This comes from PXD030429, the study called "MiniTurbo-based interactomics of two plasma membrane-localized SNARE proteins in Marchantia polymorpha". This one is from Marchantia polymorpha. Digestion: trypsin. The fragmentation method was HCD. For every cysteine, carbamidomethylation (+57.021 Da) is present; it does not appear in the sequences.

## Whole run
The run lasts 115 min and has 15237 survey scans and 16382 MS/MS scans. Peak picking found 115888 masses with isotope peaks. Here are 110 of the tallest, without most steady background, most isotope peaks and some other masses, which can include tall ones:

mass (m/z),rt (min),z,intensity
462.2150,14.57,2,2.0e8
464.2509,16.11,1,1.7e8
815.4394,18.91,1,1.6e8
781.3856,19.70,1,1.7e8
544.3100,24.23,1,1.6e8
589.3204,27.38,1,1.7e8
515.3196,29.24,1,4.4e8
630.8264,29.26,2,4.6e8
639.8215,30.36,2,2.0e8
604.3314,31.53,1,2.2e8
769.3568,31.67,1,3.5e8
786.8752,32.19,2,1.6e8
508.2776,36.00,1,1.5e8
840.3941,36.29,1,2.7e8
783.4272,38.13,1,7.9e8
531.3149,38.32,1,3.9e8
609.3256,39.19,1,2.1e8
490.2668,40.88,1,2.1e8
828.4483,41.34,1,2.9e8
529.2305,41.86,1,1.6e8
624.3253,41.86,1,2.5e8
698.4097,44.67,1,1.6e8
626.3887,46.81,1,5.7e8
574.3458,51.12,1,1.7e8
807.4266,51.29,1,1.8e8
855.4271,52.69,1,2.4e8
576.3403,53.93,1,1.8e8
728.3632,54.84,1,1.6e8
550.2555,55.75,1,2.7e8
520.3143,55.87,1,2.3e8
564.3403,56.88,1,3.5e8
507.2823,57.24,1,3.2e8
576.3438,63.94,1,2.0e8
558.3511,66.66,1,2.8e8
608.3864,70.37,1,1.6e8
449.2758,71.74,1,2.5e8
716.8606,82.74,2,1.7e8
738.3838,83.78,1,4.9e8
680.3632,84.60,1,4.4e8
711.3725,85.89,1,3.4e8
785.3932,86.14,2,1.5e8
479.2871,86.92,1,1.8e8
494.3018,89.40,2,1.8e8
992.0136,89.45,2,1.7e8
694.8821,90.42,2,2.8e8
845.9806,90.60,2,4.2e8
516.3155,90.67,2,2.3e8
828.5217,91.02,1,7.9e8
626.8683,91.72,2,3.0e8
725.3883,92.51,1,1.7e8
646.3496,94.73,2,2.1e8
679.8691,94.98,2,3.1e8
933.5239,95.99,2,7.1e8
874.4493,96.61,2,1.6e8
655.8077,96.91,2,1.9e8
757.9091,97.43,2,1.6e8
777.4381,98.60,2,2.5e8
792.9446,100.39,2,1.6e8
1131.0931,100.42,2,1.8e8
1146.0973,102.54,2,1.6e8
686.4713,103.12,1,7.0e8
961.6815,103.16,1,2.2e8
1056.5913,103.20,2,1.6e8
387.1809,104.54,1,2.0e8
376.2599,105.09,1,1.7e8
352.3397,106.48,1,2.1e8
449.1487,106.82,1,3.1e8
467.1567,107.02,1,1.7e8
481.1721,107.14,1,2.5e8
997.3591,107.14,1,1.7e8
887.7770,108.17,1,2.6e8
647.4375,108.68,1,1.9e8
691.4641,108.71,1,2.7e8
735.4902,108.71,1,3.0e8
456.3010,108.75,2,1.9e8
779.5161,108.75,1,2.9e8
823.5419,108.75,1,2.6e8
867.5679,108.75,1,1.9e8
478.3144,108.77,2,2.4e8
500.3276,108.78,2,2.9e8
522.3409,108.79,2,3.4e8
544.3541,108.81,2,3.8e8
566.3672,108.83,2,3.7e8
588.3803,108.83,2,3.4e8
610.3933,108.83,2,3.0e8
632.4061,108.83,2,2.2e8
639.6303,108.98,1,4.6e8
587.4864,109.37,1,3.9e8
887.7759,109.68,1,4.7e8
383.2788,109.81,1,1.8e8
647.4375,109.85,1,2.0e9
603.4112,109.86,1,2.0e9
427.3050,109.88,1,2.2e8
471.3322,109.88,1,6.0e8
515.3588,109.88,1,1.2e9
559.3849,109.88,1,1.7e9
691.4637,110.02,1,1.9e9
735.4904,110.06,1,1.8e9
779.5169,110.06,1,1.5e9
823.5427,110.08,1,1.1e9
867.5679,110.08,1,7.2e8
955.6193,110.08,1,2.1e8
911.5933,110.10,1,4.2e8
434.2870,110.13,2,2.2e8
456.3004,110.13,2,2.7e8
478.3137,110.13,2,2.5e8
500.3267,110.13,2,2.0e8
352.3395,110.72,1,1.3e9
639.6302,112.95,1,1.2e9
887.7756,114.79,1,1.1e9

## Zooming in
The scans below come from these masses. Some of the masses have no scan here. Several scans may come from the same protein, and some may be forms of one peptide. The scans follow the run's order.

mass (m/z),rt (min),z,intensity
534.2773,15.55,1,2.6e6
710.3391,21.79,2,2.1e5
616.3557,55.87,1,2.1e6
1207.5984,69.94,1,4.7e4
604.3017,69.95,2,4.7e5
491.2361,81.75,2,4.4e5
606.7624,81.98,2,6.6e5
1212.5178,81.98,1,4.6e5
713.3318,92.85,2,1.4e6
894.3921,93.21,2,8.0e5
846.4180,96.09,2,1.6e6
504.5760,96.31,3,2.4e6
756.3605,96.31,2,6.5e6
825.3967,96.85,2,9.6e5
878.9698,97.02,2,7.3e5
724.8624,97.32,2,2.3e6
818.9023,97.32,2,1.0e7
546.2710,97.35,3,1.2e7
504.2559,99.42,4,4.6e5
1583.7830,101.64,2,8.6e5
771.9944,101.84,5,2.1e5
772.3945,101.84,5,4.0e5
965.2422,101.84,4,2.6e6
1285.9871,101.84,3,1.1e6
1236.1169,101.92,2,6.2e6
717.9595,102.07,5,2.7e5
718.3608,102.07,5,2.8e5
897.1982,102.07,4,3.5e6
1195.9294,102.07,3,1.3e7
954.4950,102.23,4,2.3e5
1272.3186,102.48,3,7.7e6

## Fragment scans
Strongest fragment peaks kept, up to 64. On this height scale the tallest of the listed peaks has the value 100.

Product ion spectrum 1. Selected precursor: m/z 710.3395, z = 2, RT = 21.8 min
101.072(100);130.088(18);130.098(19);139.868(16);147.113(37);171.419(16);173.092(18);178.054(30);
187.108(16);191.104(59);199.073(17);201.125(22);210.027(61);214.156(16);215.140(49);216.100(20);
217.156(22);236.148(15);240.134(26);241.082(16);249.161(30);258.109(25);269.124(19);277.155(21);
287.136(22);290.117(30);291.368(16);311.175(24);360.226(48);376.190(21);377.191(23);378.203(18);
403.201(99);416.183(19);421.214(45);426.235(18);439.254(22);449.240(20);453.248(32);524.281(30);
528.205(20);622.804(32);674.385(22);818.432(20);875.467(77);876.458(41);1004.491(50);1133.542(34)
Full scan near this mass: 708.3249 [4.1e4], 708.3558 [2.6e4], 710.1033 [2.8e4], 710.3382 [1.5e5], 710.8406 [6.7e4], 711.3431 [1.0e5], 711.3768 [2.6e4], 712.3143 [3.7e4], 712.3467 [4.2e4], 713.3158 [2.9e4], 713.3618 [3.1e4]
Sequence: ASQEEGGSSNINVK
Assignment confidence: 99%
Source protein: Glycosyltransferase (AXG93_406s1040, A0A176VB69)
Identified fragments: 101.072 -> Q immonium | 130.088 -> y1-17 | 147.113 -> y1 | 269.124 -> b3-18 | 287.136 -> b3 | 360.226 -> y3 | 416.183 -> b4 | 674.385 -> y6 | 818.432 -> y8 | 875.467 -> y9 | 1004.491 -> y10 | 1133.542 -> y11

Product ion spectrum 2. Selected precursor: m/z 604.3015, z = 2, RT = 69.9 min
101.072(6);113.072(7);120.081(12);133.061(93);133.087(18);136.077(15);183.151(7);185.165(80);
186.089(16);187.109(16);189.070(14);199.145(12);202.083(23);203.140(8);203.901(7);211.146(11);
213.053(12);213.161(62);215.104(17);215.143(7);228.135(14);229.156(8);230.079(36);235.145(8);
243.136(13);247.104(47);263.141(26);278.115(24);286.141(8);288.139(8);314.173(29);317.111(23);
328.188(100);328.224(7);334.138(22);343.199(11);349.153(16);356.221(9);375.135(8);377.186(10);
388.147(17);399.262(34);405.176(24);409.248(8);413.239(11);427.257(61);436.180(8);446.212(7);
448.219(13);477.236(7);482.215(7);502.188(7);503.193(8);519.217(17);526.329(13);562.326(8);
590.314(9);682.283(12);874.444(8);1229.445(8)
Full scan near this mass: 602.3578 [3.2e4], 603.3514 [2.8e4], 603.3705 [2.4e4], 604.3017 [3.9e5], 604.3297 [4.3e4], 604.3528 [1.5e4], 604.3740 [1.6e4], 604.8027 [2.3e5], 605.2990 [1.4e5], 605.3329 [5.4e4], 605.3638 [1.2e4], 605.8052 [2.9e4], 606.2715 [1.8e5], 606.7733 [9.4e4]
Sequence: VLDVVYNASNN
Assignment confidence: 99%
Source protein: 40S ribosomal protein S8 (AXG93_4343s1180, A0A176VVF4)
Identified fragments: 133.061 -> y1 | 136.077 -> Y immonium | 185.165 -> a2 | 186.089 -> internal NA | 187.109 -> internal DV-28 | 199.145 -> internal VV | 202.083 -> internal SN | 213.161 -> b2 | 215.104 -> internal DV | 230.079 -> y2-17 | 235.145 -> internal VY-28 | 247.104 -> y2 | 263.141 -> internal VY | 278.115 -> internal YN | 314.173 -> internal DVV | 317.111 -> y3-17 | 328.188 -> b3 | 334.138 -> y3 | 349.153 -> internal YNA | 377.186 -> internal VYN | 388.147 -> y4-17 | 399.262 -> a4 | 405.176 -> y4 | 409.248 -> b4-18 | 427.257 -> b4 | 448.219 -> internal VYNA | 477.236 -> internal DVVY | 502.188 -> y5-17 | 519.217 -> y5 | 526.329 -> b5 | 682.283 -> y6

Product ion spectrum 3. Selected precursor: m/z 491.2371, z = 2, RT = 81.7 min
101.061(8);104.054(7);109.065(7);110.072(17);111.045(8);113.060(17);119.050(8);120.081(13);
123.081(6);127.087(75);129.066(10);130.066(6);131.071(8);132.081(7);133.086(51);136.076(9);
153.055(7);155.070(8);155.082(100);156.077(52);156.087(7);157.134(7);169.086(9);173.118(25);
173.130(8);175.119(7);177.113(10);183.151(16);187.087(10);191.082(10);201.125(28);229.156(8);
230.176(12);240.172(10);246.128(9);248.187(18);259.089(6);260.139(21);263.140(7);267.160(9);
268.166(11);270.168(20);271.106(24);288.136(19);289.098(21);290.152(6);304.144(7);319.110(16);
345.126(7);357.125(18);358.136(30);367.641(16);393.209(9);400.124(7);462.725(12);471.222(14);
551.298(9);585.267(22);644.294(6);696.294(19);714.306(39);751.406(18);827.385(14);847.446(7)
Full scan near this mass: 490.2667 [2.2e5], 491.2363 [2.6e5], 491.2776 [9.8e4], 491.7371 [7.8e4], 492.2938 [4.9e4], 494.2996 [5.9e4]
Sequence: GPIENLSDH
Assignment confidence: 99%
Source protein: Chlorophyll a-b binding protein, chloroplastic (AXG93_1527s1090, A0A176WAT8)
Identified fragments: 110.072 -> H immonium | 127.087 -> a2 | 155.082 -> b2 | 156.077 -> y1 | 156.087 -> b2 M+1 | 173.130 -> internal LS-28 | 201.125 -> internal LS | 240.172 -> a3 | 268.166 -> b3 | 271.106 -> y2 | 358.136 -> y3 | 462.725 -> y8(2+) | 471.222 -> y4 | 585.267 -> y5 | 696.294 -> y6-18 | 714.306 -> y6 | 827.385 -> y7

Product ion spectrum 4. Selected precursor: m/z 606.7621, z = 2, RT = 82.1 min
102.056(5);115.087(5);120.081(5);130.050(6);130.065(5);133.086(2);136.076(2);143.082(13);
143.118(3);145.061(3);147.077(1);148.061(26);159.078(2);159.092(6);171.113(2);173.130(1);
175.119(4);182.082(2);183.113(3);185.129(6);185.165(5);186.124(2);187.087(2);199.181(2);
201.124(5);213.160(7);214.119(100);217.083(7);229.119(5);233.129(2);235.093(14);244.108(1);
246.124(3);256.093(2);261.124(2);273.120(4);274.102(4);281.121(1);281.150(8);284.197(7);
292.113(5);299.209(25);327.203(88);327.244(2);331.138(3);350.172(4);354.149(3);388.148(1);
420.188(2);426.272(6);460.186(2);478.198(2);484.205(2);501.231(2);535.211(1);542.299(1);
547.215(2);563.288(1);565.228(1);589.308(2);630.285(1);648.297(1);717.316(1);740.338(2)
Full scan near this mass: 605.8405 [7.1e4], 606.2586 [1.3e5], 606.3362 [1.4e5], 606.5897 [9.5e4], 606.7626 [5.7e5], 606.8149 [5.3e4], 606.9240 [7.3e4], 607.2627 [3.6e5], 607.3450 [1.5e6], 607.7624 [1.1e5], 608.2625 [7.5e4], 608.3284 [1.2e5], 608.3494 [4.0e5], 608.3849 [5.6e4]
Sequence: LDTGNFSWGSE
Assignment confidence: 99%
Source protein: 40S ribosomal protein S8 (AXG93_4343s1180, A0A176VVF4)
Identified fragments: 102.056 -> E immonium | 120.081 -> F immonium | 130.050 -> y1-18 | 148.061 -> y1 | 159.092 -> W immonium | 201.124 -> a2 | 217.083 -> y2-18 | 229.119 -> b2 | 235.093 -> y2 | 273.120 -> internal TGN | 274.102 -> y3-18 | 292.113 -> y3 | 331.138 -> internal SWG | 388.148 -> internal DTGN | 420.188 -> internal TGNF | 460.186 -> y4-18 | 478.198 -> y4 | 484.205 -> b5-17 | 501.231 -> b5 | 547.215 -> y5-18 | 565.228 -> y5 | 630.285 -> b6-18 | 648.297 -> b6 | 717.316 -> b7-18

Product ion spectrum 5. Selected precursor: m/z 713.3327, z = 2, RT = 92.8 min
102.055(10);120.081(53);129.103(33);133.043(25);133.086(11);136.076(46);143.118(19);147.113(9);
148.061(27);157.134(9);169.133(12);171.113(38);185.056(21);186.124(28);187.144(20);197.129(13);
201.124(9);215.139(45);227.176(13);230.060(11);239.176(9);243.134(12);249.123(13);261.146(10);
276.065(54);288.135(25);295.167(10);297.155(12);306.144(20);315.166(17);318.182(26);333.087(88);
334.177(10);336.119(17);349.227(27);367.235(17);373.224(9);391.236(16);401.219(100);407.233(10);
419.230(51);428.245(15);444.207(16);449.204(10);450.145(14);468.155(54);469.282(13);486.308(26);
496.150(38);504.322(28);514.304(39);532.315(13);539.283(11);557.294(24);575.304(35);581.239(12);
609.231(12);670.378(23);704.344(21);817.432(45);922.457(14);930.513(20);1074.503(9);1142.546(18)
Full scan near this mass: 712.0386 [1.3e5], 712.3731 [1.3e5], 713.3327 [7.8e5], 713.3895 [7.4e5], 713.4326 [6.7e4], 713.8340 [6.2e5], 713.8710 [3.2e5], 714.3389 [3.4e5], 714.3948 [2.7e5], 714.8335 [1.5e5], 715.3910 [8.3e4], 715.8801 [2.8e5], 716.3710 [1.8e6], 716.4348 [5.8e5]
Sequence: CDGYILEGKELE
Assignment confidence: 99%
Source protein: 40S ribosomal protein S8 (AXG93_4343s1180, A0A176VVF4)
Identified fragments: 102.055 -> E immonium | 133.043 -> a1 | 136.076 -> Y immonium | 148.061 -> y1 | 243.134 -> y2-18 | 261.146 -> y2 | 276.065 -> b2 | 297.155 -> internal EGK-18 | 315.166 -> internal EGK | 333.087 -> b3 | 334.177 -> internal GYI | 336.119 -> internal DGY | 444.207 -> internal EGKE | 449.204 -> internal DGYI | 468.155 -> a4 | 496.150 -> b4 | 557.294 -> y5-18 | 575.304 -> y5 | 581.239 -> a5 | 609.231 -> b5 | 704.344 -> y6 | 817.432 -> y7 | 930.513 -> y8

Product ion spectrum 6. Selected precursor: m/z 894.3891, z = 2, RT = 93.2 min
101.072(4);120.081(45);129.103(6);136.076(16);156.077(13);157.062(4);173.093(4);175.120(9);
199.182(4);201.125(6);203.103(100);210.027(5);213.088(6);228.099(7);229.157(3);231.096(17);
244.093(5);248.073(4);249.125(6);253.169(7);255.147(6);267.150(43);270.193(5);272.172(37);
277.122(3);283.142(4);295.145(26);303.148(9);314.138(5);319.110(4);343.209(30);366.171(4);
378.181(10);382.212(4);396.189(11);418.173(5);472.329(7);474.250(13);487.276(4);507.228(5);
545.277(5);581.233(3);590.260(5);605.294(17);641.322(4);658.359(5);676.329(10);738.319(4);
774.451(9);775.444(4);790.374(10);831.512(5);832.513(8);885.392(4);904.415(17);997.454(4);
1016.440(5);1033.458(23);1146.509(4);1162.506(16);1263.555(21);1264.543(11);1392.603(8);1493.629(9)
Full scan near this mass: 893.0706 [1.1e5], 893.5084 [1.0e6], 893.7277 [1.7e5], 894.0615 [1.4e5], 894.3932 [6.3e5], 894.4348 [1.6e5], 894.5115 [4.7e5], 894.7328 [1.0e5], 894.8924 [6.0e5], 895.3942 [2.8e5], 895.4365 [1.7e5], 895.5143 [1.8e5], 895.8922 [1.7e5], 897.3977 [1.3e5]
Sequence: FFTETEENNAMMAPR
Assignment confidence: 99%
Source protein: Serine/threonine-protein phosphatase (AXG93_3218s1140, A0A176WJC1)
Identified fragments: 120.081 -> F immonium | 175.120 -> y1 | 203.103 -> internal TE-28 | 213.088 -> internal TE-18 | 231.096 -> internal TE | 244.093 -> internal EN | 249.125 -> internal FT | 255.147 -> y2-17 | 267.150 -> a2 | 272.172 -> y2 | 295.145 -> b2 | 343.209 -> y3 | 378.181 -> b3-18 | 396.189 -> b3 | 474.250 -> y4 | 507.228 -> b4-18 | 605.294 -> y5 | 676.329 -> y6 | 738.319 -> y13-18(2+) | 790.374 -> y7 | 885.392 -> prec-18(2+) | 904.415 -> y8 | 1016.440 -> y9-17 | 1033.458 -> y9 | 1162.506 -> y10 | 1263.555 -> y11 | 1392.603 -> y12 | 1493.629 -> y13

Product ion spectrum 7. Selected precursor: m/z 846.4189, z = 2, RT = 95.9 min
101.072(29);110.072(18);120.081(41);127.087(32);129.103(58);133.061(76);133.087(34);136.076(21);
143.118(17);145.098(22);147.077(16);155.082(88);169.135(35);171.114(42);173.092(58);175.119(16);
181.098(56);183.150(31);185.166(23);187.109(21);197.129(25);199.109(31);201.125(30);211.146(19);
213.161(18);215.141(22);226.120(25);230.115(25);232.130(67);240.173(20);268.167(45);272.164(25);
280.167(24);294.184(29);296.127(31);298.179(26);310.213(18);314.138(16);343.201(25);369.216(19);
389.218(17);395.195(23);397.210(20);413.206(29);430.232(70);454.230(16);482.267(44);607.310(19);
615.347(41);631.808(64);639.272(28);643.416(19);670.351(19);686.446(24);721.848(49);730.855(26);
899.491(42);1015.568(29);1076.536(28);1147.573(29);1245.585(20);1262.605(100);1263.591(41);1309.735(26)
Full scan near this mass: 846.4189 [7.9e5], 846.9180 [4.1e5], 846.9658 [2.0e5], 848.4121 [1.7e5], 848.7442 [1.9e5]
Sequence: GPIENLSDHLADPTVN
Assignment confidence: 99%
Source protein: a variant or close relative of Chlorophyll a-b binding protein, chloroplastic (AXG93_1527s1090, A0A176WAT8)
Identified fragments: 110.072 -> H immonium | 127.087 -> a2 | 133.061 -> y1 | 155.082 -> b2 | 232.130 -> y2 | 240.173 -> a3 | 268.167 -> b3 | 280.167 -> internal PTV-18 | 296.127 -> internal DPT-18 | 298.179 -> internal PTV | 314.138 -> internal DPT | 369.216 -> a4 | 397.210 -> b4 | 413.206 -> y4-17 | 430.232 -> y4 | 454.230 -> internal PIEN | 607.310 -> b6-17 | 631.808 -> b12(2+) | 721.848 -> b14-18(2+) | 730.855 -> b14(2+) | 1076.536 -> b10 | 1147.573 -> b11 | 1245.585 -> b12-17 | 1262.605 -> b12

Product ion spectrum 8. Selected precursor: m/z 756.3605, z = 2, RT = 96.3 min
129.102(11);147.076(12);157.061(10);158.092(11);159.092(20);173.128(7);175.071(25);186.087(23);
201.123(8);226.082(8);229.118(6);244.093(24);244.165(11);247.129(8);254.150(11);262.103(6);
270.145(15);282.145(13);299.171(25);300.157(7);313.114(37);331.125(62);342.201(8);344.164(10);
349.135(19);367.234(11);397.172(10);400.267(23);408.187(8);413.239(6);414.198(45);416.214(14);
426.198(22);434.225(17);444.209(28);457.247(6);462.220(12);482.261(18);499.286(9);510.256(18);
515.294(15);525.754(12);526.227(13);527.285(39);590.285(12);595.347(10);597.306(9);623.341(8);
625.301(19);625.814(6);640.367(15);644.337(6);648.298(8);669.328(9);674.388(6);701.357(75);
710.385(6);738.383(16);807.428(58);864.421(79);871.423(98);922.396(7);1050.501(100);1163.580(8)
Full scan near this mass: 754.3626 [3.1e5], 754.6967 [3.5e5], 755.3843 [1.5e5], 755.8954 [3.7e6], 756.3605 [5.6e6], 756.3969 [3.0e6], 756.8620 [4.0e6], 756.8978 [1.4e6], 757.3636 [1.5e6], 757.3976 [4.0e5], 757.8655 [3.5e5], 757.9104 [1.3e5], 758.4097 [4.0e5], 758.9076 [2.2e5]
Sequence: SSSSIWYGEDRPK
Assignment confidence: 99%
Source protein: a variant or close relative of Chlorophyll a-b binding protein, chloroplastic (AXG93_1527s1090, A0A176WAT8)
Identified fragments: 129.102 -> y1-18 | 147.076 -> a2 | 157.061 -> b2-18 | 159.092 -> W immonium | 173.128 -> internal SI-28 | 175.071 -> b2 | 201.123 -> internal SI | 244.093 -> b3-18 | 244.165 -> y2 | 262.103 -> b3 | 331.125 -> b4-18 | 349.135 -> b4 | 400.267 -> y3 | 434.225 -> a5 | 444.209 -> b5-18 | 462.220 -> b5 | 515.294 -> y4 | 525.754 -> y8(2+) | 625.814 -> y10(2+) | 644.337 -> y5 | 648.298 -> b6 | 669.328 -> y11(2+) | 701.357 -> y6 | 864.421 -> y7 | 1050.501 -> y8 | 1163.580 -> y9

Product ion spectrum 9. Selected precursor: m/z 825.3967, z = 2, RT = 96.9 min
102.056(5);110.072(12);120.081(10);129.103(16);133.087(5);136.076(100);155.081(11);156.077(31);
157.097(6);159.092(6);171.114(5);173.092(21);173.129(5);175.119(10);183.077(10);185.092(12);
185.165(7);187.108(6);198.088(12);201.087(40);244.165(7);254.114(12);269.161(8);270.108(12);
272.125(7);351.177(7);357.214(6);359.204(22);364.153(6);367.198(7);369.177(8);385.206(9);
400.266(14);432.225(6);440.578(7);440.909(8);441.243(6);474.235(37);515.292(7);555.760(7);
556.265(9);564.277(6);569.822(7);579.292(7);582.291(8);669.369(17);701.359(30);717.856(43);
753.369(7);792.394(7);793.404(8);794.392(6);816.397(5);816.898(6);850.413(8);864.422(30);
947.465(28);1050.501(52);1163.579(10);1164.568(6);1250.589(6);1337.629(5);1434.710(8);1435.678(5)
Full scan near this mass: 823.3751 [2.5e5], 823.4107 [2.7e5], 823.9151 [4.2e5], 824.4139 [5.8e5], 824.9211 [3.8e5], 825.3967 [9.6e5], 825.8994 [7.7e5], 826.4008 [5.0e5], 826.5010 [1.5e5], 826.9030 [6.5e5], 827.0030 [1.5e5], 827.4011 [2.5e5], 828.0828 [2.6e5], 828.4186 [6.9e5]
Sequence: GSAPSSIWYGEDRPK
Assignment confidence: 99%
Source protein: a variant or close relative of Chlorophyll a-b binding protein, chloroplastic (AXG93_1527s1090, A0A176WAT8)
Identified fragments: 102.056 -> E immonium | 129.103 -> y1-18 | 136.076 -> Y immonium | 157.097 -> internal PS-28 | 159.092 -> W immonium | 185.092 -> internal PS | 198.088 -> b3-18 | 244.165 -> y2 | 254.114 -> internal PSS-18 | 272.125 -> internal PSS | 385.206 -> internal PSSI | 400.266 -> y3 | 474.235 -> internal SSIW | 515.292 -> y4 | 582.291 -> y9(2+) | 701.359 -> y6 | 717.856 -> y12(2+) | 753.369 -> y13(2+) | 816.397 -> prec-18(2+) | 816.898 -> prec-17(2+) | 864.422 -> y7 | 1050.501 -> y8 | 1163.579 -> y9 | 1337.629 -> y11 | 1434.710 -> y12

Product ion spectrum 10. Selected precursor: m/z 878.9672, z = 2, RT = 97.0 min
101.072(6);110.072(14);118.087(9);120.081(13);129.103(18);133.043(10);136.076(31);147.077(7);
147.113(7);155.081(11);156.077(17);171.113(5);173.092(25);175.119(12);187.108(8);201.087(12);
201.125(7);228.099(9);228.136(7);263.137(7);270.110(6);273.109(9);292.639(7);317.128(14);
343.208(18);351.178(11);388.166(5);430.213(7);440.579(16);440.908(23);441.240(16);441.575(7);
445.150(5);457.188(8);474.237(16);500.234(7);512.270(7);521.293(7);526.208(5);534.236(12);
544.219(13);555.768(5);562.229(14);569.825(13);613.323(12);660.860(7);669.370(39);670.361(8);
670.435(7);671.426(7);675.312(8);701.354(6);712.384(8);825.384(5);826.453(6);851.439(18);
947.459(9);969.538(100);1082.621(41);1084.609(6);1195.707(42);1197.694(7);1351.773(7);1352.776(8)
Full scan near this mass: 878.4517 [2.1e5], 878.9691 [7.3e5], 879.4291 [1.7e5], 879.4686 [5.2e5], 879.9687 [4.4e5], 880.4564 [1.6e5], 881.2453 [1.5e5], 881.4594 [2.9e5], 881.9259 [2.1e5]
Sequence: SSACGVILPSDLTLPAR
Assignment confidence: 90%
Source protein: Peroxiredoxin-like 2A (Mp_3g23520, A0AAF6B405)
Identified fragments: 133.043 -> C(cam) immonium | 147.077 -> a2 | 175.119 -> y1 | 228.099 -> b3-18 | 317.128 -> internal CGV | 343.208 -> y3 | 388.166 -> internal ACGV | 430.213 -> internal CGVI | 445.150 -> b5-18 | 534.236 -> a6 | 544.219 -> b6-18 | 562.229 -> b6 | 675.312 -> b7 | 826.453 -> y16-18(2+) | 969.538 -> y9 | 1082.621 -> y10 | 1195.707 -> y11

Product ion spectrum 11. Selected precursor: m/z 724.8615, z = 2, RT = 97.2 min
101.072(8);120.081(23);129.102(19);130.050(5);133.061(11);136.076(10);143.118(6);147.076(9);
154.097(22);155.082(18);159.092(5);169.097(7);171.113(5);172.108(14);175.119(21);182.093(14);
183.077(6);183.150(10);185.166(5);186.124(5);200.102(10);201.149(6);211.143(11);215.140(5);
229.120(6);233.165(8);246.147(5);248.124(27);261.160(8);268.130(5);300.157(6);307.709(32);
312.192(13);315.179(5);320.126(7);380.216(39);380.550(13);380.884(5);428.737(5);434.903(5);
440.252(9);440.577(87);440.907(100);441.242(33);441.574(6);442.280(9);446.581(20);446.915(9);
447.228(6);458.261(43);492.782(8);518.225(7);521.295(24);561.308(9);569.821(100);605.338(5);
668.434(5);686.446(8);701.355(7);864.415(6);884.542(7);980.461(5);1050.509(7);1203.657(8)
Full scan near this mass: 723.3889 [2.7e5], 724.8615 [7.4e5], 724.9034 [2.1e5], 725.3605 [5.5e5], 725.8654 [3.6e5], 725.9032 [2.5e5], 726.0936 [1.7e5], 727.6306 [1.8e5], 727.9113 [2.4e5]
Sequence: PTSIWYGEDRPK
Assignment confidence: 60%
Source protein: Chlorophyll a-b binding protein, chloroplastic (AXG93_1527s1090, A0A176WAT8), if the peptide is right
Identified fragments: 129.102 -> y1-18 | 136.076 -> Y immonium | 159.092 -> W immonium | 171.113 -> a2 | 268.130 -> b3-18 | 701.355 -> y6 | 864.415 -> y7 | 1050.509 -> y8

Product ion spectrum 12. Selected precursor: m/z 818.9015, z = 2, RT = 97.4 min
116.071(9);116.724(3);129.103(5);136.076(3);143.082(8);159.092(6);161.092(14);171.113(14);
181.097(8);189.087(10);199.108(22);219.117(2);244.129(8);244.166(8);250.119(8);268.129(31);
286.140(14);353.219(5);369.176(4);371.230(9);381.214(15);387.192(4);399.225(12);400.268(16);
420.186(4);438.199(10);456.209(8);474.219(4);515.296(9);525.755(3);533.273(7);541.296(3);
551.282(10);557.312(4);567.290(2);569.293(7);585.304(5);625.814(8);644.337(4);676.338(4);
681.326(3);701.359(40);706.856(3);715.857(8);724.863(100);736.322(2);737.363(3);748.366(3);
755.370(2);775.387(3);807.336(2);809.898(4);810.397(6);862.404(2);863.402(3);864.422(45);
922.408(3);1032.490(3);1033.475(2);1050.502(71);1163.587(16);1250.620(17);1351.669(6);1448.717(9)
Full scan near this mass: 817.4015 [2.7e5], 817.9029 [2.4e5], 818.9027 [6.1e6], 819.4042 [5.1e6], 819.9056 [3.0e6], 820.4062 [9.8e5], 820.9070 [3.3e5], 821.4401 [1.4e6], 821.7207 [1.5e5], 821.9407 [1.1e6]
Sequence: STPTSIWYGEDRPK
Assignment confidence: 99%
Source protein: Chlorophyll a-b binding protein, chloroplastic (AXG93_1527s1090, A0A176WAT8)
Identified fragments: 129.103 -> y1-18 | 136.076 -> Y immonium | 159.092 -> W immonium | 161.092 -> a2 | 171.113 -> internal TP-28 | 181.097 -> internal TP-18 | 189.087 -> b2 | 199.108 -> internal TP | 244.166 -> y2 | 268.129 -> b3-18 | 286.140 -> b3 | 369.176 -> b4-18 | 387.192 -> b4 | 399.225 -> internal PTSI | 400.268 -> y3 | 456.209 -> b5-18 | 474.219 -> b5 | 515.296 -> y4 | 525.755 -> y8(2+) | 569.293 -> b6-18 | 585.304 -> internal PTSIW | 625.814 -> y10(2+) | 644.337 -> y5 | 676.338 -> y11(2+) | 701.359 -> y6 | 715.857 -> y12-18(2+) | 724.863 -> y12(2+) | 748.366 -> internal PTSIWY | 755.370 -> b7-18 | 775.387 -> y13(2+) | 809.898 -> prec-18(2+) | 810.397 -> prec-17(2+) | 864.422 -> y7 | 1032.490 -> y8-18 | 1033.475 -> y8-17 | 1050.502 -> y8 | 1163.587 -> y9 | 1250.620 -> y10 | 1351.669 -> y11 | 1448.717 -> y12

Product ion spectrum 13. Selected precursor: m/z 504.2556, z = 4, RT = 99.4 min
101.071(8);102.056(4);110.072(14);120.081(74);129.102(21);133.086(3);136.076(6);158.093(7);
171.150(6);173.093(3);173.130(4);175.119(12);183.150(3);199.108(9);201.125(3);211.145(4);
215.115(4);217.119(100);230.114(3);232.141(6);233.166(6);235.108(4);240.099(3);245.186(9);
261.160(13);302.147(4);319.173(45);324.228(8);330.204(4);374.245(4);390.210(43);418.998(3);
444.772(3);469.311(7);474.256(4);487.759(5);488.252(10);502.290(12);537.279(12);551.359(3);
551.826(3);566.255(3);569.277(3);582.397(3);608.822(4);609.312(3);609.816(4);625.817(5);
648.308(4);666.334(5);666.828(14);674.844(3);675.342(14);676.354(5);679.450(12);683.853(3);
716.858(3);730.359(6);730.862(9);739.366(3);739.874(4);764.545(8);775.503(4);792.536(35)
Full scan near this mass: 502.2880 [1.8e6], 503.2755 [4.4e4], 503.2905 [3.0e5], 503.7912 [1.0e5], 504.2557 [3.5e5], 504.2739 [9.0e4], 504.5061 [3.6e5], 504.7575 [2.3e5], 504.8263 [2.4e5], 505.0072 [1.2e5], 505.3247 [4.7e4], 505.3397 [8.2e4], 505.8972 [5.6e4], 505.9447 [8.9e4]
Sequence: QEGLKLDAHLEDQFASGR
Assignment confidence: 90%
Source protein: 40S ribosomal protein S8 (AXG93_4343s1180, A0A176VVF4)
Identified fragments: 101.071 -> a1 | 102.056 -> E immonium | 110.072 -> H immonium | 120.081 -> F immonium | 158.093 -> y1-17 | 175.119 -> y1 | 215.115 -> y2-17 | 230.114 -> a2 | 232.141 -> y2 | 240.099 -> b2-18 | 302.147 -> y3-17 | 319.173 -> y3 | 390.210 -> y4 | 487.759 -> b9-18(2+) | 488.252 -> b9-17(2+) | 537.279 -> y5 | 608.822 -> b11-18(2+) | 609.312 -> b11-17(2+) | 648.308 -> y6-17 | 666.334 -> b12-18(2+) | 666.828 -> b12-17(2+) | 675.342 -> b12(2+) | 730.359 -> b13-18(2+) | 730.862 -> b13-17(2+) | 739.366 -> b13(2+) | 739.874 -> b13(2+) M+1

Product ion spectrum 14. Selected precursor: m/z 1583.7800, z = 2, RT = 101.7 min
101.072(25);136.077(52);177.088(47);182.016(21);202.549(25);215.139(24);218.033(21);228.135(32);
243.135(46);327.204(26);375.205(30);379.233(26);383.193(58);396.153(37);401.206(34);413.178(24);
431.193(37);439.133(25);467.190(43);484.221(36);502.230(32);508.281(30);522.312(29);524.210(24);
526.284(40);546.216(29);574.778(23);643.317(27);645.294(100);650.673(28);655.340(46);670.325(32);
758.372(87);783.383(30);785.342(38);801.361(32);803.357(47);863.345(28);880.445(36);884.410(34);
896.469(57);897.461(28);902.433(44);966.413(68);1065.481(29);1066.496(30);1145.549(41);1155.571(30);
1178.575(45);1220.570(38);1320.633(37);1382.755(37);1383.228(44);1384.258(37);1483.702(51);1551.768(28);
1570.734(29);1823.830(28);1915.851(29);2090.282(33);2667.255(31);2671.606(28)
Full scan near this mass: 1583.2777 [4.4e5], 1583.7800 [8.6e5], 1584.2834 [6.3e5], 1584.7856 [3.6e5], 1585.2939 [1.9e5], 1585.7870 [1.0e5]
Sequence: no confident match

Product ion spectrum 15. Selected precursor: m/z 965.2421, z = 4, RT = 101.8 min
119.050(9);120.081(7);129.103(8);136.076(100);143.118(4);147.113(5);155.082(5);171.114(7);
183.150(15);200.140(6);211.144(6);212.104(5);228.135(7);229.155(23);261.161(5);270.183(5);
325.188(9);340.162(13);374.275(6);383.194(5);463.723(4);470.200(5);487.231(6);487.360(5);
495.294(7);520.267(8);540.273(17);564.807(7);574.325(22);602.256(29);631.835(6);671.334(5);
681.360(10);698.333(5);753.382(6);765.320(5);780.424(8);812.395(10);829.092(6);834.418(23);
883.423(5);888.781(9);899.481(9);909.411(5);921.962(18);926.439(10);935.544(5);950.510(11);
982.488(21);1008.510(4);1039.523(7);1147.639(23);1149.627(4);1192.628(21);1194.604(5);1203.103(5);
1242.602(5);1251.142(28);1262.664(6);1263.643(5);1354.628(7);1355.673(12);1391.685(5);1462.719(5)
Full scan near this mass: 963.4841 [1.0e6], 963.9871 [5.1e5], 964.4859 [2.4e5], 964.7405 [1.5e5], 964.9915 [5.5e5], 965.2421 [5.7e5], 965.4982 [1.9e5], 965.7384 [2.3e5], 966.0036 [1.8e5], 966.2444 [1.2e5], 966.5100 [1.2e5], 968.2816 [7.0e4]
Sequence: VAGGPLGEVSDPIYPGGQFDPLNLAEDPDTFAELKVK with an M+2 precursor
Assignment confidence: 90%
Source protein: a variant or close relative of Chlorophyll a-b binding protein, chloroplastic (AXG93_1527s1090, A0A176WAT8)
Identified fragments: 120.081 -> F immonium | 129.103 -> y1-18 | 136.076 -> Y immonium | 143.118 -> a2 | 147.113 -> y1 | 155.082 -> internal GP | 171.114 -> b2 | 183.150 -> internal PL-28 | 200.140 -> a3 | 211.144 -> internal PL | 212.104 -> internal GGP | 228.135 -> b3 | 229.155 -> y2-17 | 325.188 -> internal PLN | 340.162 -> internal PGGQ | 374.275 -> y3 | 487.231 -> internal PGGQF | 487.360 -> y4 | 495.294 -> b6 | 574.325 -> y10(2+) | 602.256 -> internal PGGQFD | 631.835 -> y11(2+) | 681.360 -> b8 | 780.424 -> b9 | 834.418 -> y23(3+) | 888.781 -> y24(3+) | 935.544 -> y8 | 950.510 -> y17(2+) | 982.488 -> b11 | 1147.639 -> y10 | 1192.628 -> b13 | 1242.602 -> y23-17(2+) | 1251.142 -> y23(2+) | 1262.664 -> y11 | 1355.673 -> b14 | 1391.685 -> y12 | 1462.719 -> y13

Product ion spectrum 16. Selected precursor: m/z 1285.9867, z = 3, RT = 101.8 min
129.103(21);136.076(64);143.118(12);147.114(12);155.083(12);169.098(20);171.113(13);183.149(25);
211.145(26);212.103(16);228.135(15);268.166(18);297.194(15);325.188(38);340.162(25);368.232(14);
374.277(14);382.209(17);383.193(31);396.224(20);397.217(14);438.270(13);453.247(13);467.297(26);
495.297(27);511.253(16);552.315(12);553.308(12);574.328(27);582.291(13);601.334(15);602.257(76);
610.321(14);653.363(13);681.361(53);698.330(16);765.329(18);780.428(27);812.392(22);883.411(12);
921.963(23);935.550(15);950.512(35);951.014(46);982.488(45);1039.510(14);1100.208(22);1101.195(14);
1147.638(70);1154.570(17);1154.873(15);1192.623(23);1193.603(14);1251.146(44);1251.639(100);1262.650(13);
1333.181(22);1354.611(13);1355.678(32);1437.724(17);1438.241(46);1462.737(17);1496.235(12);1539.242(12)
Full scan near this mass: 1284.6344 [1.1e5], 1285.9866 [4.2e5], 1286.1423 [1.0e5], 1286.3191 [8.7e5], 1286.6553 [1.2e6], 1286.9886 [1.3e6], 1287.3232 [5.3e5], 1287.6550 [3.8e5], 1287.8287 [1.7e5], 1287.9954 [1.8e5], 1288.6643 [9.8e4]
Sequence: VAGGPLGEVSDPIYPGGQFDPLNLAEDPDTFAELKVK
Assignment confidence: 90%
Source protein: a variant or close relative of Chlorophyll a-b binding protein, chloroplastic (AXG93_1527s1090, A0A176WAT8)
Identified fragments: 129.103 -> y1-18 | 136.076 -> Y immonium | 143.118 -> a2 | 147.114 -> y1 | 171.113 -> b2 | 212.103 -> internal GGP | 228.135 -> b3 | 268.166 -> internal GPL | 325.188 -> internal PLN | 340.162 -> internal PGGQ | 374.277 -> y3 | 382.209 -> b5 | 438.270 -> internal PLNL | 467.297 -> a6 | 495.297 -> b6 | 552.315 -> b7 | 574.328 -> y10(2+) | 602.257 -> internal PGGQFD | 653.363 -> a8 | 681.361 -> b8 | 780.428 -> b9 | 935.550 -> y8 | 950.512 -> y17(2+) | 951.014 -> y17(2+) M+1 | 982.488 -> b11 | 1147.638 -> y10 | 1192.623 -> b13 | 1193.603 -> y22-18(2+) | 1251.146 -> y23(2+) | 1251.639 -> y23(2+) M+1 | 1262.650 -> y11 | 1355.678 -> b14 | 1437.724 -> y26(2+) | 1462.737 -> y13

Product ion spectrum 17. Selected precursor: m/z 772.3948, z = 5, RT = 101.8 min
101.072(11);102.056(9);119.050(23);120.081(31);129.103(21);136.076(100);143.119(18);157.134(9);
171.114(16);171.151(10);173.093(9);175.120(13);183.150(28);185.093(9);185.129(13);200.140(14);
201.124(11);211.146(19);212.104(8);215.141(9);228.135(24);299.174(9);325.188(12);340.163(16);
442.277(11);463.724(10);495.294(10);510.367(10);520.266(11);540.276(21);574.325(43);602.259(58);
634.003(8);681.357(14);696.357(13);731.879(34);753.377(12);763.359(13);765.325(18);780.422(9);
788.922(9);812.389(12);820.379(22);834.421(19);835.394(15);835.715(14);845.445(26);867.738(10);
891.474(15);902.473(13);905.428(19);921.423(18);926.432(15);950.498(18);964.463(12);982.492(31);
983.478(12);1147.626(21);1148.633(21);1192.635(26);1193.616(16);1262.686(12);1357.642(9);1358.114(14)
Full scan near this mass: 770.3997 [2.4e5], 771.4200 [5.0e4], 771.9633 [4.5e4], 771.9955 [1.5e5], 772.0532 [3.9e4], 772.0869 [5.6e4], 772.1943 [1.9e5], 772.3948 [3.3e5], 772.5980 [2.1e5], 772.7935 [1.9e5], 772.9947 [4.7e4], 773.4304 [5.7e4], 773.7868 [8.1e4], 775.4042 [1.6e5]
Sequence: VAGGPLGEVSDPIYPGGQFDPLNLAEDPDTFAELKVK with an M+2 precursor
Assignment confidence: 90%
Source protein: a variant or close relative of Chlorophyll a-b binding protein, chloroplastic (AXG93_1527s1090, A0A176WAT8)
Identified fragments: 101.072 -> Q immonium | 102.056 -> E immonium | 120.081 -> F immonium | 129.103 -> y1-18 | 136.076 -> Y immonium | 143.119 -> a2 | 157.134 -> internal LA-28 | 171.114 -> b2 | 183.150 -> internal PL-28 | 185.129 -> internal LA | 200.140 -> a3 | 211.146 -> internal PL | 212.104 -> internal GGP | 228.135 -> b3 | 299.174 -> internal NLA | 325.188 -> internal PLN | 340.163 -> internal PGGQ | 495.294 -> b6 | 574.325 -> y10(2+) | 602.259 -> internal PGGQFD | 634.003 -> y17(3+) | 681.357 -> b8 | 696.357 -> y12(2+) | 731.879 -> y13(2+) | 780.422 -> b9 | 834.421 -> y23(3+) | 845.445 -> y15(2+) | 950.498 -> y17(2+) | 964.463 -> b11-18 | 982.492 -> b11 | 1147.626 -> y10 | 1148.633 -> y10 M+1 | 1192.635 -> b13 | 1193.616 -> y22-18(2+) | 1262.686 -> y11

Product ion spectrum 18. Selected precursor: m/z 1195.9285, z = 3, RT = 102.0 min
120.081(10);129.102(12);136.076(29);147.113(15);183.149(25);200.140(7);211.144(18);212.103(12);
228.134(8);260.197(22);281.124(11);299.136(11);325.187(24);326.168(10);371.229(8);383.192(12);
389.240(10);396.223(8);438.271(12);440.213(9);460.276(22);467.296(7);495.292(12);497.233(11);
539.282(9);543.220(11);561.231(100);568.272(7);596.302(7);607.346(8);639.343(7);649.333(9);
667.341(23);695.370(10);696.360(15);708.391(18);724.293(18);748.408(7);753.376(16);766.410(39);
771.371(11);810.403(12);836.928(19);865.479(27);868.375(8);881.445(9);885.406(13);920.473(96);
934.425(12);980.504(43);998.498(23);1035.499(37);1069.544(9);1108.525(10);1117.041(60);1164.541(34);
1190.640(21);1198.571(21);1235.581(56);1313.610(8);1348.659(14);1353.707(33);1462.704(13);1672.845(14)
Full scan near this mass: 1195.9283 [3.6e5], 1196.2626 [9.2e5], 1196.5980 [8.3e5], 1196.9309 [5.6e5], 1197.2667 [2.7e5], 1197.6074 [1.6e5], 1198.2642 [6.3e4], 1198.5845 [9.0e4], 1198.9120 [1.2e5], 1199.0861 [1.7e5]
Sequence: VAGGPLGDVVDPIYPGGSFDPLNLAEDPDTFAELK
Assignment confidence: 99%
Source protein: Chlorophyll a-b binding protein, chloroplastic (AXG93_1527s1090, A0A176WAT8)
Identified fragments: 120.081 -> F immonium | 129.102 -> y1-18 | 136.076 -> Y immonium | 147.113 -> y1 | 183.149 -> internal PL-28 | 200.140 -> a3 | 211.144 -> internal PL | 212.103 -> internal GGP | 228.134 -> b3 | 260.197 -> y2 | 299.136 -> internal PGGS | 325.187 -> internal PLN | 371.229 -> y3-18 | 383.192 -> internal PLGD | 389.240 -> y3 | 438.271 -> internal PLNL | 440.213 -> internal DPLN | 460.276 -> y4 | 467.296 -> a6 | 495.292 -> b6 | 561.231 -> internal PGGSFD | 607.346 -> y5 | 639.343 -> a8 | 649.333 -> b8-18 | 667.341 -> b8 | 708.391 -> y6 | 766.410 -> b9 | 836.928 -> y15(2+) | 865.479 -> b10 | 920.473 -> y8 | 980.504 -> b11 | 1035.499 -> y9 | 1108.525 -> y21-17(2+) | 1117.041 -> y21(2+) | 1164.541 -> y10 | 1190.640 -> b13 | 1198.571 -> y22(2+) | 1235.581 -> y11 | 1348.659 -> y12 | 1353.707 -> b14 | 1462.704 -> y13 | 1672.845 -> y15

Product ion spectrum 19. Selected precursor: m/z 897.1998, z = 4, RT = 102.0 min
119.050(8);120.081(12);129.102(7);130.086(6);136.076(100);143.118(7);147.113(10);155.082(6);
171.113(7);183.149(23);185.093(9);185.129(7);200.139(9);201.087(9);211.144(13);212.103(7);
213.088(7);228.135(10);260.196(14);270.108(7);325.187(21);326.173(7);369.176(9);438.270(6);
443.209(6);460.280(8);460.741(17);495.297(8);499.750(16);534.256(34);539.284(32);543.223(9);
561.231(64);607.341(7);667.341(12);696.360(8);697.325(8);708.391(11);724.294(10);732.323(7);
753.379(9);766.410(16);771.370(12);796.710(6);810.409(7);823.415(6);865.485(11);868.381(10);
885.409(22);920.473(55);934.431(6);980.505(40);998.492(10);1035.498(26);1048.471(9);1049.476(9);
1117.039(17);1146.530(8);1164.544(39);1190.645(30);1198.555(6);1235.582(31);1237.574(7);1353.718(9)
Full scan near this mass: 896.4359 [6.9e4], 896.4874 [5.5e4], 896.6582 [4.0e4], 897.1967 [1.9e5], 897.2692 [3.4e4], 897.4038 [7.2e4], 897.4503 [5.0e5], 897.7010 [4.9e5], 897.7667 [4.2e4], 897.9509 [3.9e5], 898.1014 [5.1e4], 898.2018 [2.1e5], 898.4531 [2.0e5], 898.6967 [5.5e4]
The same neutral mass as scan 18, in a different charge state and at about the same time. Shared peaks include that scan's y5, y6, y8, y9, y10, y11, y21(2+) and y22(2+).
Sequence: VAGGPLGDVVDPIYPGGSFDPLNLAEDPDTFAELK
Assignment confidence: 99%
Source protein: Chlorophyll a-b binding protein, chloroplastic (AXG93_1527s1090, A0A176WAT8)
Identified fragments: 120.081 -> F immonium | 129.102 -> y1-18 | 130.086 -> y1-17 | 136.076 -> Y immonium | 143.118 -> a2 | 147.113 -> y1 | 155.082 -> internal GP | 171.113 -> b2 | 183.149 -> internal PL-28 | 185.093 -> internal DP-28 | 185.129 -> internal LA | 200.139 -> a3 | 201.087 -> internal AE | 211.144 -> internal PL | 212.103 -> internal GGP | 213.088 -> internal DP | 228.135 -> b3 | 260.196 -> y2 | 325.187 -> internal PLN | 326.173 -> internal DPI | 438.270 -> internal PLNL | 460.280 -> y4 | 460.741 -> y8(2+) | 495.297 -> b6 | 561.231 -> internal PGGSFD | 607.341 -> y5 | 667.341 -> b8 | 708.391 -> y6 | 766.410 -> b9 | 823.415 -> y7 | 865.485 -> b10 | 920.473 -> y8 | 980.505 -> b11 | 1035.498 -> y9 | 1117.039 -> y21(2+) | 1146.530 -> y10-18 | 1164.544 -> y10 | 1190.645 -> b13 | 1198.555 -> y22(2+) | 1235.582 -> y11 | 1353.718 -> b14

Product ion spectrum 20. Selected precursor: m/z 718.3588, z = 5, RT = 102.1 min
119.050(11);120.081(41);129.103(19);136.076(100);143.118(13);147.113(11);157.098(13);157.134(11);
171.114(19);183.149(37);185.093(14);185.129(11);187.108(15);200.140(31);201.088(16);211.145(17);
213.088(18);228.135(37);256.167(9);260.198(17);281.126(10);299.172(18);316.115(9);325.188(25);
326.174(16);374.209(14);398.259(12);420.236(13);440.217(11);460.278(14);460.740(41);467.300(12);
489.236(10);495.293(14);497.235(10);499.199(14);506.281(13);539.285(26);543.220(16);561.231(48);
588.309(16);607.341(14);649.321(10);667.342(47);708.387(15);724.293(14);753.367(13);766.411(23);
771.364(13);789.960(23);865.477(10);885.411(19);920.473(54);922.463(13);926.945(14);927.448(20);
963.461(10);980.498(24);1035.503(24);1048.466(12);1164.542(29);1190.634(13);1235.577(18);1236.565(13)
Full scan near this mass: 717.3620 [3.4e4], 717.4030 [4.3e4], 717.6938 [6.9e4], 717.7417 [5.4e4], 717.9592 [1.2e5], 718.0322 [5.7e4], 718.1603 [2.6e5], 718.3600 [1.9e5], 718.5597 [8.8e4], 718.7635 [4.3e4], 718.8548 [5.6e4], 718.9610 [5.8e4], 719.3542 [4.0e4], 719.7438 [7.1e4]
Sequence: VAGGPLGDVVDPIYPGGSFDPLNLAEDPDTFAELK with an M+2 precursor
Assignment confidence: 80%
Alternative assignments: VAGGPLGDVVDPIYPGGSFDPLN[Deamidated]LAEDPDTFAELK with an M+1 precursor, 20%
Source protein: Chlorophyll a-b binding protein, chloroplastic (AXG93_1527s1090, A0A176WAT8)
Identified fragments (first sequence): 120.081 -> F immonium | 129.103 -> y1-18 | 136.076 -> Y immonium | 143.118 -> a2 | 147.113 -> y1 | 157.134 -> internal LA-28 | 171.114 -> b2 | 183.149 -> internal PL-28 | 185.093 -> internal DP-28 | 185.129 -> internal LA | 200.140 -> a3 | 201.088 -> internal AE | 211.145 -> internal PL | 213.088 -> internal DP | 228.135 -> b3 | 260.198 -> y2 | 299.172 -> internal NLA | 316.115 -> internal AED | 325.188 -> internal PLN | 326.174 -> internal DPI | 374.209 -> internal PIY | 440.217 -> internal DPLN | 460.278 -> y4 | 460.740 -> y8(2+) | 467.300 -> a6 | 489.236 -> internal DPIY | 495.293 -> b6 | 561.231 -> internal PGGSFD | 607.341 -> y5 | 649.321 -> b8-18 | 667.342 -> b8 | 708.387 -> y6 | 766.411 -> b9 | 865.477 -> b10 | 920.473 -> y8 | 980.498 -> b11 | 1035.503 -> y9 | 1164.542 -> y10 | 1190.634 -> b13 | 1235.577 -> y11

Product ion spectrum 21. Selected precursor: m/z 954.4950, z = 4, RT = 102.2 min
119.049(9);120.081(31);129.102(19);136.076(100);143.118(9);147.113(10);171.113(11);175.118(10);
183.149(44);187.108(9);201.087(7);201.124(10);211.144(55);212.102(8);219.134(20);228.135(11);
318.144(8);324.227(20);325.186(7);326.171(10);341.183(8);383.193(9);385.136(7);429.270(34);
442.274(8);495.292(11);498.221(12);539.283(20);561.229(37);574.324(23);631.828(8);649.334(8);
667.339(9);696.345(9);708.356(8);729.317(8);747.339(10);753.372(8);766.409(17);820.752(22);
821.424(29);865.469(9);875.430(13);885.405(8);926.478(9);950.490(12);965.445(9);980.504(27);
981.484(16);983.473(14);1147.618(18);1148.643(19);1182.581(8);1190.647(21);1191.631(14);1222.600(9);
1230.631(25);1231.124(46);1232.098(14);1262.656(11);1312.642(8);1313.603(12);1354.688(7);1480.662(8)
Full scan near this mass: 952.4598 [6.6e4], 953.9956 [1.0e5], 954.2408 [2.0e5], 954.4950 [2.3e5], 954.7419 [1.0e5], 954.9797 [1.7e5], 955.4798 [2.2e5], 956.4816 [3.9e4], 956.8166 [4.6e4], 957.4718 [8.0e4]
Sequence: VAGGPLGDVVDPIYPGGSFDPLNLAEDPDTFAELKVK with an M+2 precursor
Assignment confidence: 50%
Alternative assignments: VAGGPLGDVVDPIYPGGSFDPLN[Deamidated]LAEDPDTFAELKVK with an M+1 precursor, 40%
Source protein: Chlorophyll a-b binding protein, chloroplastic (AXG93_1527s1090, A0A176WAT8)
Identified fragments (first sequence): 120.081 -> F immonium | 129.102 -> y1-18 | 136.076 -> Y immonium | 143.118 -> a2 | 147.113 -> y1 | 171.113 -> b2 | 212.102 -> internal GGP | 228.135 -> b3 | 318.144 -> internal YPG | 325.186 -> internal PLN | 326.171 -> internal DPI | 383.193 -> internal PLGD | 495.292 -> b6 | 561.229 -> internal PGGSFD | 574.324 -> y10(2+) | 631.828 -> y11(2+) | 649.334 -> b8-18 | 667.339 -> b8 | 696.345 -> y12(2+) | 766.409 -> b9 | 820.752 -> y23(3+) | 865.469 -> b10 | 950.490 -> y17(2+) | 980.504 -> b11 | 983.473 -> y27(3+) | 1147.618 -> y10 | 1190.647 -> b13 | 1230.631 -> y23(2+) | 1231.124 -> y23(2+) M+1 | 1262.656 -> y11

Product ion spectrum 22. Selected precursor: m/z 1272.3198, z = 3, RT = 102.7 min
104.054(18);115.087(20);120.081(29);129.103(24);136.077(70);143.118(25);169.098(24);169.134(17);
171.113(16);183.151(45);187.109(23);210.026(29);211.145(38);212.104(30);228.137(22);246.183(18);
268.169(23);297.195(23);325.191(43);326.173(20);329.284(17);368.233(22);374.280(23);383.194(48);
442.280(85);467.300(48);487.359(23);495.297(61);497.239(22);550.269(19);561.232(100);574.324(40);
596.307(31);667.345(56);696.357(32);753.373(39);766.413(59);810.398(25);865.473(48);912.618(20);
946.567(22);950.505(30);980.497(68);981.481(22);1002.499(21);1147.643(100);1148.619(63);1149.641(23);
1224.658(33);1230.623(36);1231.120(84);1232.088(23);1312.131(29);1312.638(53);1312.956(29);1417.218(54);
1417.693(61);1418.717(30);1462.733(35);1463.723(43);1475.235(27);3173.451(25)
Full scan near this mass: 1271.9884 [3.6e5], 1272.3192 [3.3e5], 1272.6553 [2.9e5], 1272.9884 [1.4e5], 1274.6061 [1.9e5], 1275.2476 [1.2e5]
Sequence: VAGGPLGDVVDPIYPGGSFDPLNLAEDPDTFAELKVK with an M+2 precursor
Assignment confidence: 90%
Source protein: Chlorophyll a-b binding protein, chloroplastic (AXG93_1527s1090, A0A176WAT8)
Identified fragments: 120.081 -> F immonium | 129.103 -> y1-18 | 136.077 -> Y immonium | 143.118 -> a2 | 171.113 -> b2 | 212.104 -> internal GGP | 228.137 -> b3 | 246.183 -> y2 | 268.169 -> internal GPL | 325.191 -> internal PLN | 326.173 -> internal DPI | 374.280 -> y3 | 383.194 -> internal PLGD | 467.300 -> a6 | 487.359 -> y4 | 495.297 -> b6 | 561.232 -> internal PGGSFD | 574.324 -> y10(2+) | 667.345 -> b8 | 696.357 -> y12(2+) | 766.413 -> b9 | 865.473 -> b10 | 950.505 -> y17(2+) | 980.497 -> b11 | 1147.643 -> y10 | 1230.623 -> y23(2+) | 1231.120 -> y23(2+) M+1 | 1312.131 -> y24(2+) | 1312.638 -> y24(2+) M+1 | 1417.218 -> y26(2+) | 1462.733 -> y13

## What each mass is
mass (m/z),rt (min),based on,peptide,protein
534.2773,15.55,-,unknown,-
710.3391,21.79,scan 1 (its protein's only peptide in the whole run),ASQEEGGSSNINVK,Glycosyltransferase (A0A176VB69) (rests on one peptide)
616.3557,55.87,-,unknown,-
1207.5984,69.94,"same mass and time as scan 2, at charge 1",VLDVVYNASNN,40S ribosomal protein S8 (A0A176VVF4)
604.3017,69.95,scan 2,VLDVVYNASNN,40S ribosomal protein S8 (A0A176VVF4)
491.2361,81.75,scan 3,GPIENLSDH,"Chlorophyll a-b binding protein, chloroplastic (A0A176WAT8)"
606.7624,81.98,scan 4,LDTGNFSWGSE,40S ribosomal protein S8 (A0A176VVF4)
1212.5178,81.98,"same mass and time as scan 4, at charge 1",LDTGNFSWGSE,40S ribosomal protein S8 (A0A176VVF4)
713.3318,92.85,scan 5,CDGYILEGKELE,40S ribosomal protein S8 (A0A176VVF4)
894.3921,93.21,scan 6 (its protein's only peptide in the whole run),FFTETEENNAMMAPR,Serine/threonine-protein phosphatase (A0A176WJC1) (rests on one peptide)
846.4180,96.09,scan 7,GPIENLSDHLADPTVN,"a variant or close relative of Chlorophyll a-b binding protein, chloroplastic (A0A176WAT8)"
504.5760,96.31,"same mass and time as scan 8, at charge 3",SSSSIWYGEDRPK,"a variant or close relative of Chlorophyll a-b binding protein, chloroplastic (A0A176WAT8)"
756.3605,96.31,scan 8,SSSSIWYGEDRPK,"a variant or close relative of Chlorophyll a-b binding protein, chloroplastic (A0A176WAT8)"
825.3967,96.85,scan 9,GSAPSSIWYGEDRPK,"a variant or close relative of Chlorophyll a-b binding protein, chloroplastic (A0A176WAT8)"
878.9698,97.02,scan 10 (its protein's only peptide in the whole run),SSACGVILPSDLTLPAR,Peroxiredoxin-like 2A (A0AAF6B405) (rests on one peptide)
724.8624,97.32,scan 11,PTSIWYGEDRPK (uncertain),"Chlorophyll a-b binding protein, chloroplastic (A0A176WAT8), if the peptide is right"
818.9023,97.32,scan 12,STPTSIWYGEDRPK,"Chlorophyll a-b binding protein, chloroplastic (A0A176WAT8)"
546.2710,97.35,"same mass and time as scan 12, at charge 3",STPTSIWYGEDRPK,"Chlorophyll a-b binding protein, chloroplastic (A0A176WAT8)"
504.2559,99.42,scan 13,QEGLKLDAHLEDQFASGR,40S ribosomal protein S8 (A0A176VVF4)
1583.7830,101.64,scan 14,unknown,-
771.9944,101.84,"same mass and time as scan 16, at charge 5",VAGGPLGEVSDPIYPGGQFDPLNLAEDPDTFAELKVK,"a variant or close relative of Chlorophyll a-b binding protein, chloroplastic (A0A176WAT8)"
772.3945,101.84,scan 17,VAGGPLGEVSDPIYPGGQFDPLNLAEDPDTFAELKVK with an M+2 precursor,"a variant or close relative of Chlorophyll a-b binding protein, chloroplastic (A0A176WAT8)"
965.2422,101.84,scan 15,VAGGPLGEVSDPIYPGGQFDPLNLAEDPDTFAELKVK with an M+2 precursor,"a variant or close relative of Chlorophyll a-b binding protein, chloroplastic (A0A176WAT8)"
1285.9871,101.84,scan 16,VAGGPLGEVSDPIYPGGQFDPLNLAEDPDTFAELKVK,"a variant or close relative of Chlorophyll a-b binding protein, chloroplastic (A0A176WAT8)"
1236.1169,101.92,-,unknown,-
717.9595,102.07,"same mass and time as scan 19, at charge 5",VAGGPLGDVVDPIYPGGSFDPLNLAEDPDTFAELK,"Chlorophyll a-b binding protein, chloroplastic (A0A176WAT8)"
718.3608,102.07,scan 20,VAGGPLGDVVDPIYPGGSFDPLNLAEDPDTFAELK with an M+2 precursor (uncertain),"Chlorophyll a-b binding protein, chloroplastic (A0A176WAT8)"
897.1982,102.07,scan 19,VAGGPLGDVVDPIYPGGSFDPLNLAEDPDTFAELK,"Chlorophyll a-b binding protein, chloroplastic (A0A176WAT8)"
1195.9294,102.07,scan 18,VAGGPLGDVVDPIYPGGSFDPLNLAEDPDTFAELK,"Chlorophyll a-b binding protein, chloroplastic (A0A176WAT8)"
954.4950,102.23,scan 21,VAGGPLGDVVDPIYPGGSFDPLNLAEDPDTFAELKVK with an M+2 precursor (uncertain),"Chlorophyll a-b binding protein, chloroplastic (A0A176WAT8)"
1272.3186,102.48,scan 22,VAGGPLGDVVDPIYPGGSFDPLNLAEDPDTFAELKVK with an M+2 precursor,"Chlorophyll a-b binding protein, chloroplastic (A0A176WAT8)"

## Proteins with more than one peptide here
- Scans 2, 4, 5 and 13: 4 peptides of 40S ribosomal protein S8 (AXG93_4343s1180, A0A176VVF4). These scans cover residues 61-71, 79-89, 158-175 and 190-201 of its 219 residues.
- Scans 3, 7, 8, 9, 12, 15, 16, 17, 18, 19, 20, 21 and 22: 8 peptides of Chlorophyll a-b binding protein, chloroplastic (AXG93_1527s1090, A0A176WAT8) or of its close relatives. Scan 11 may belong here too.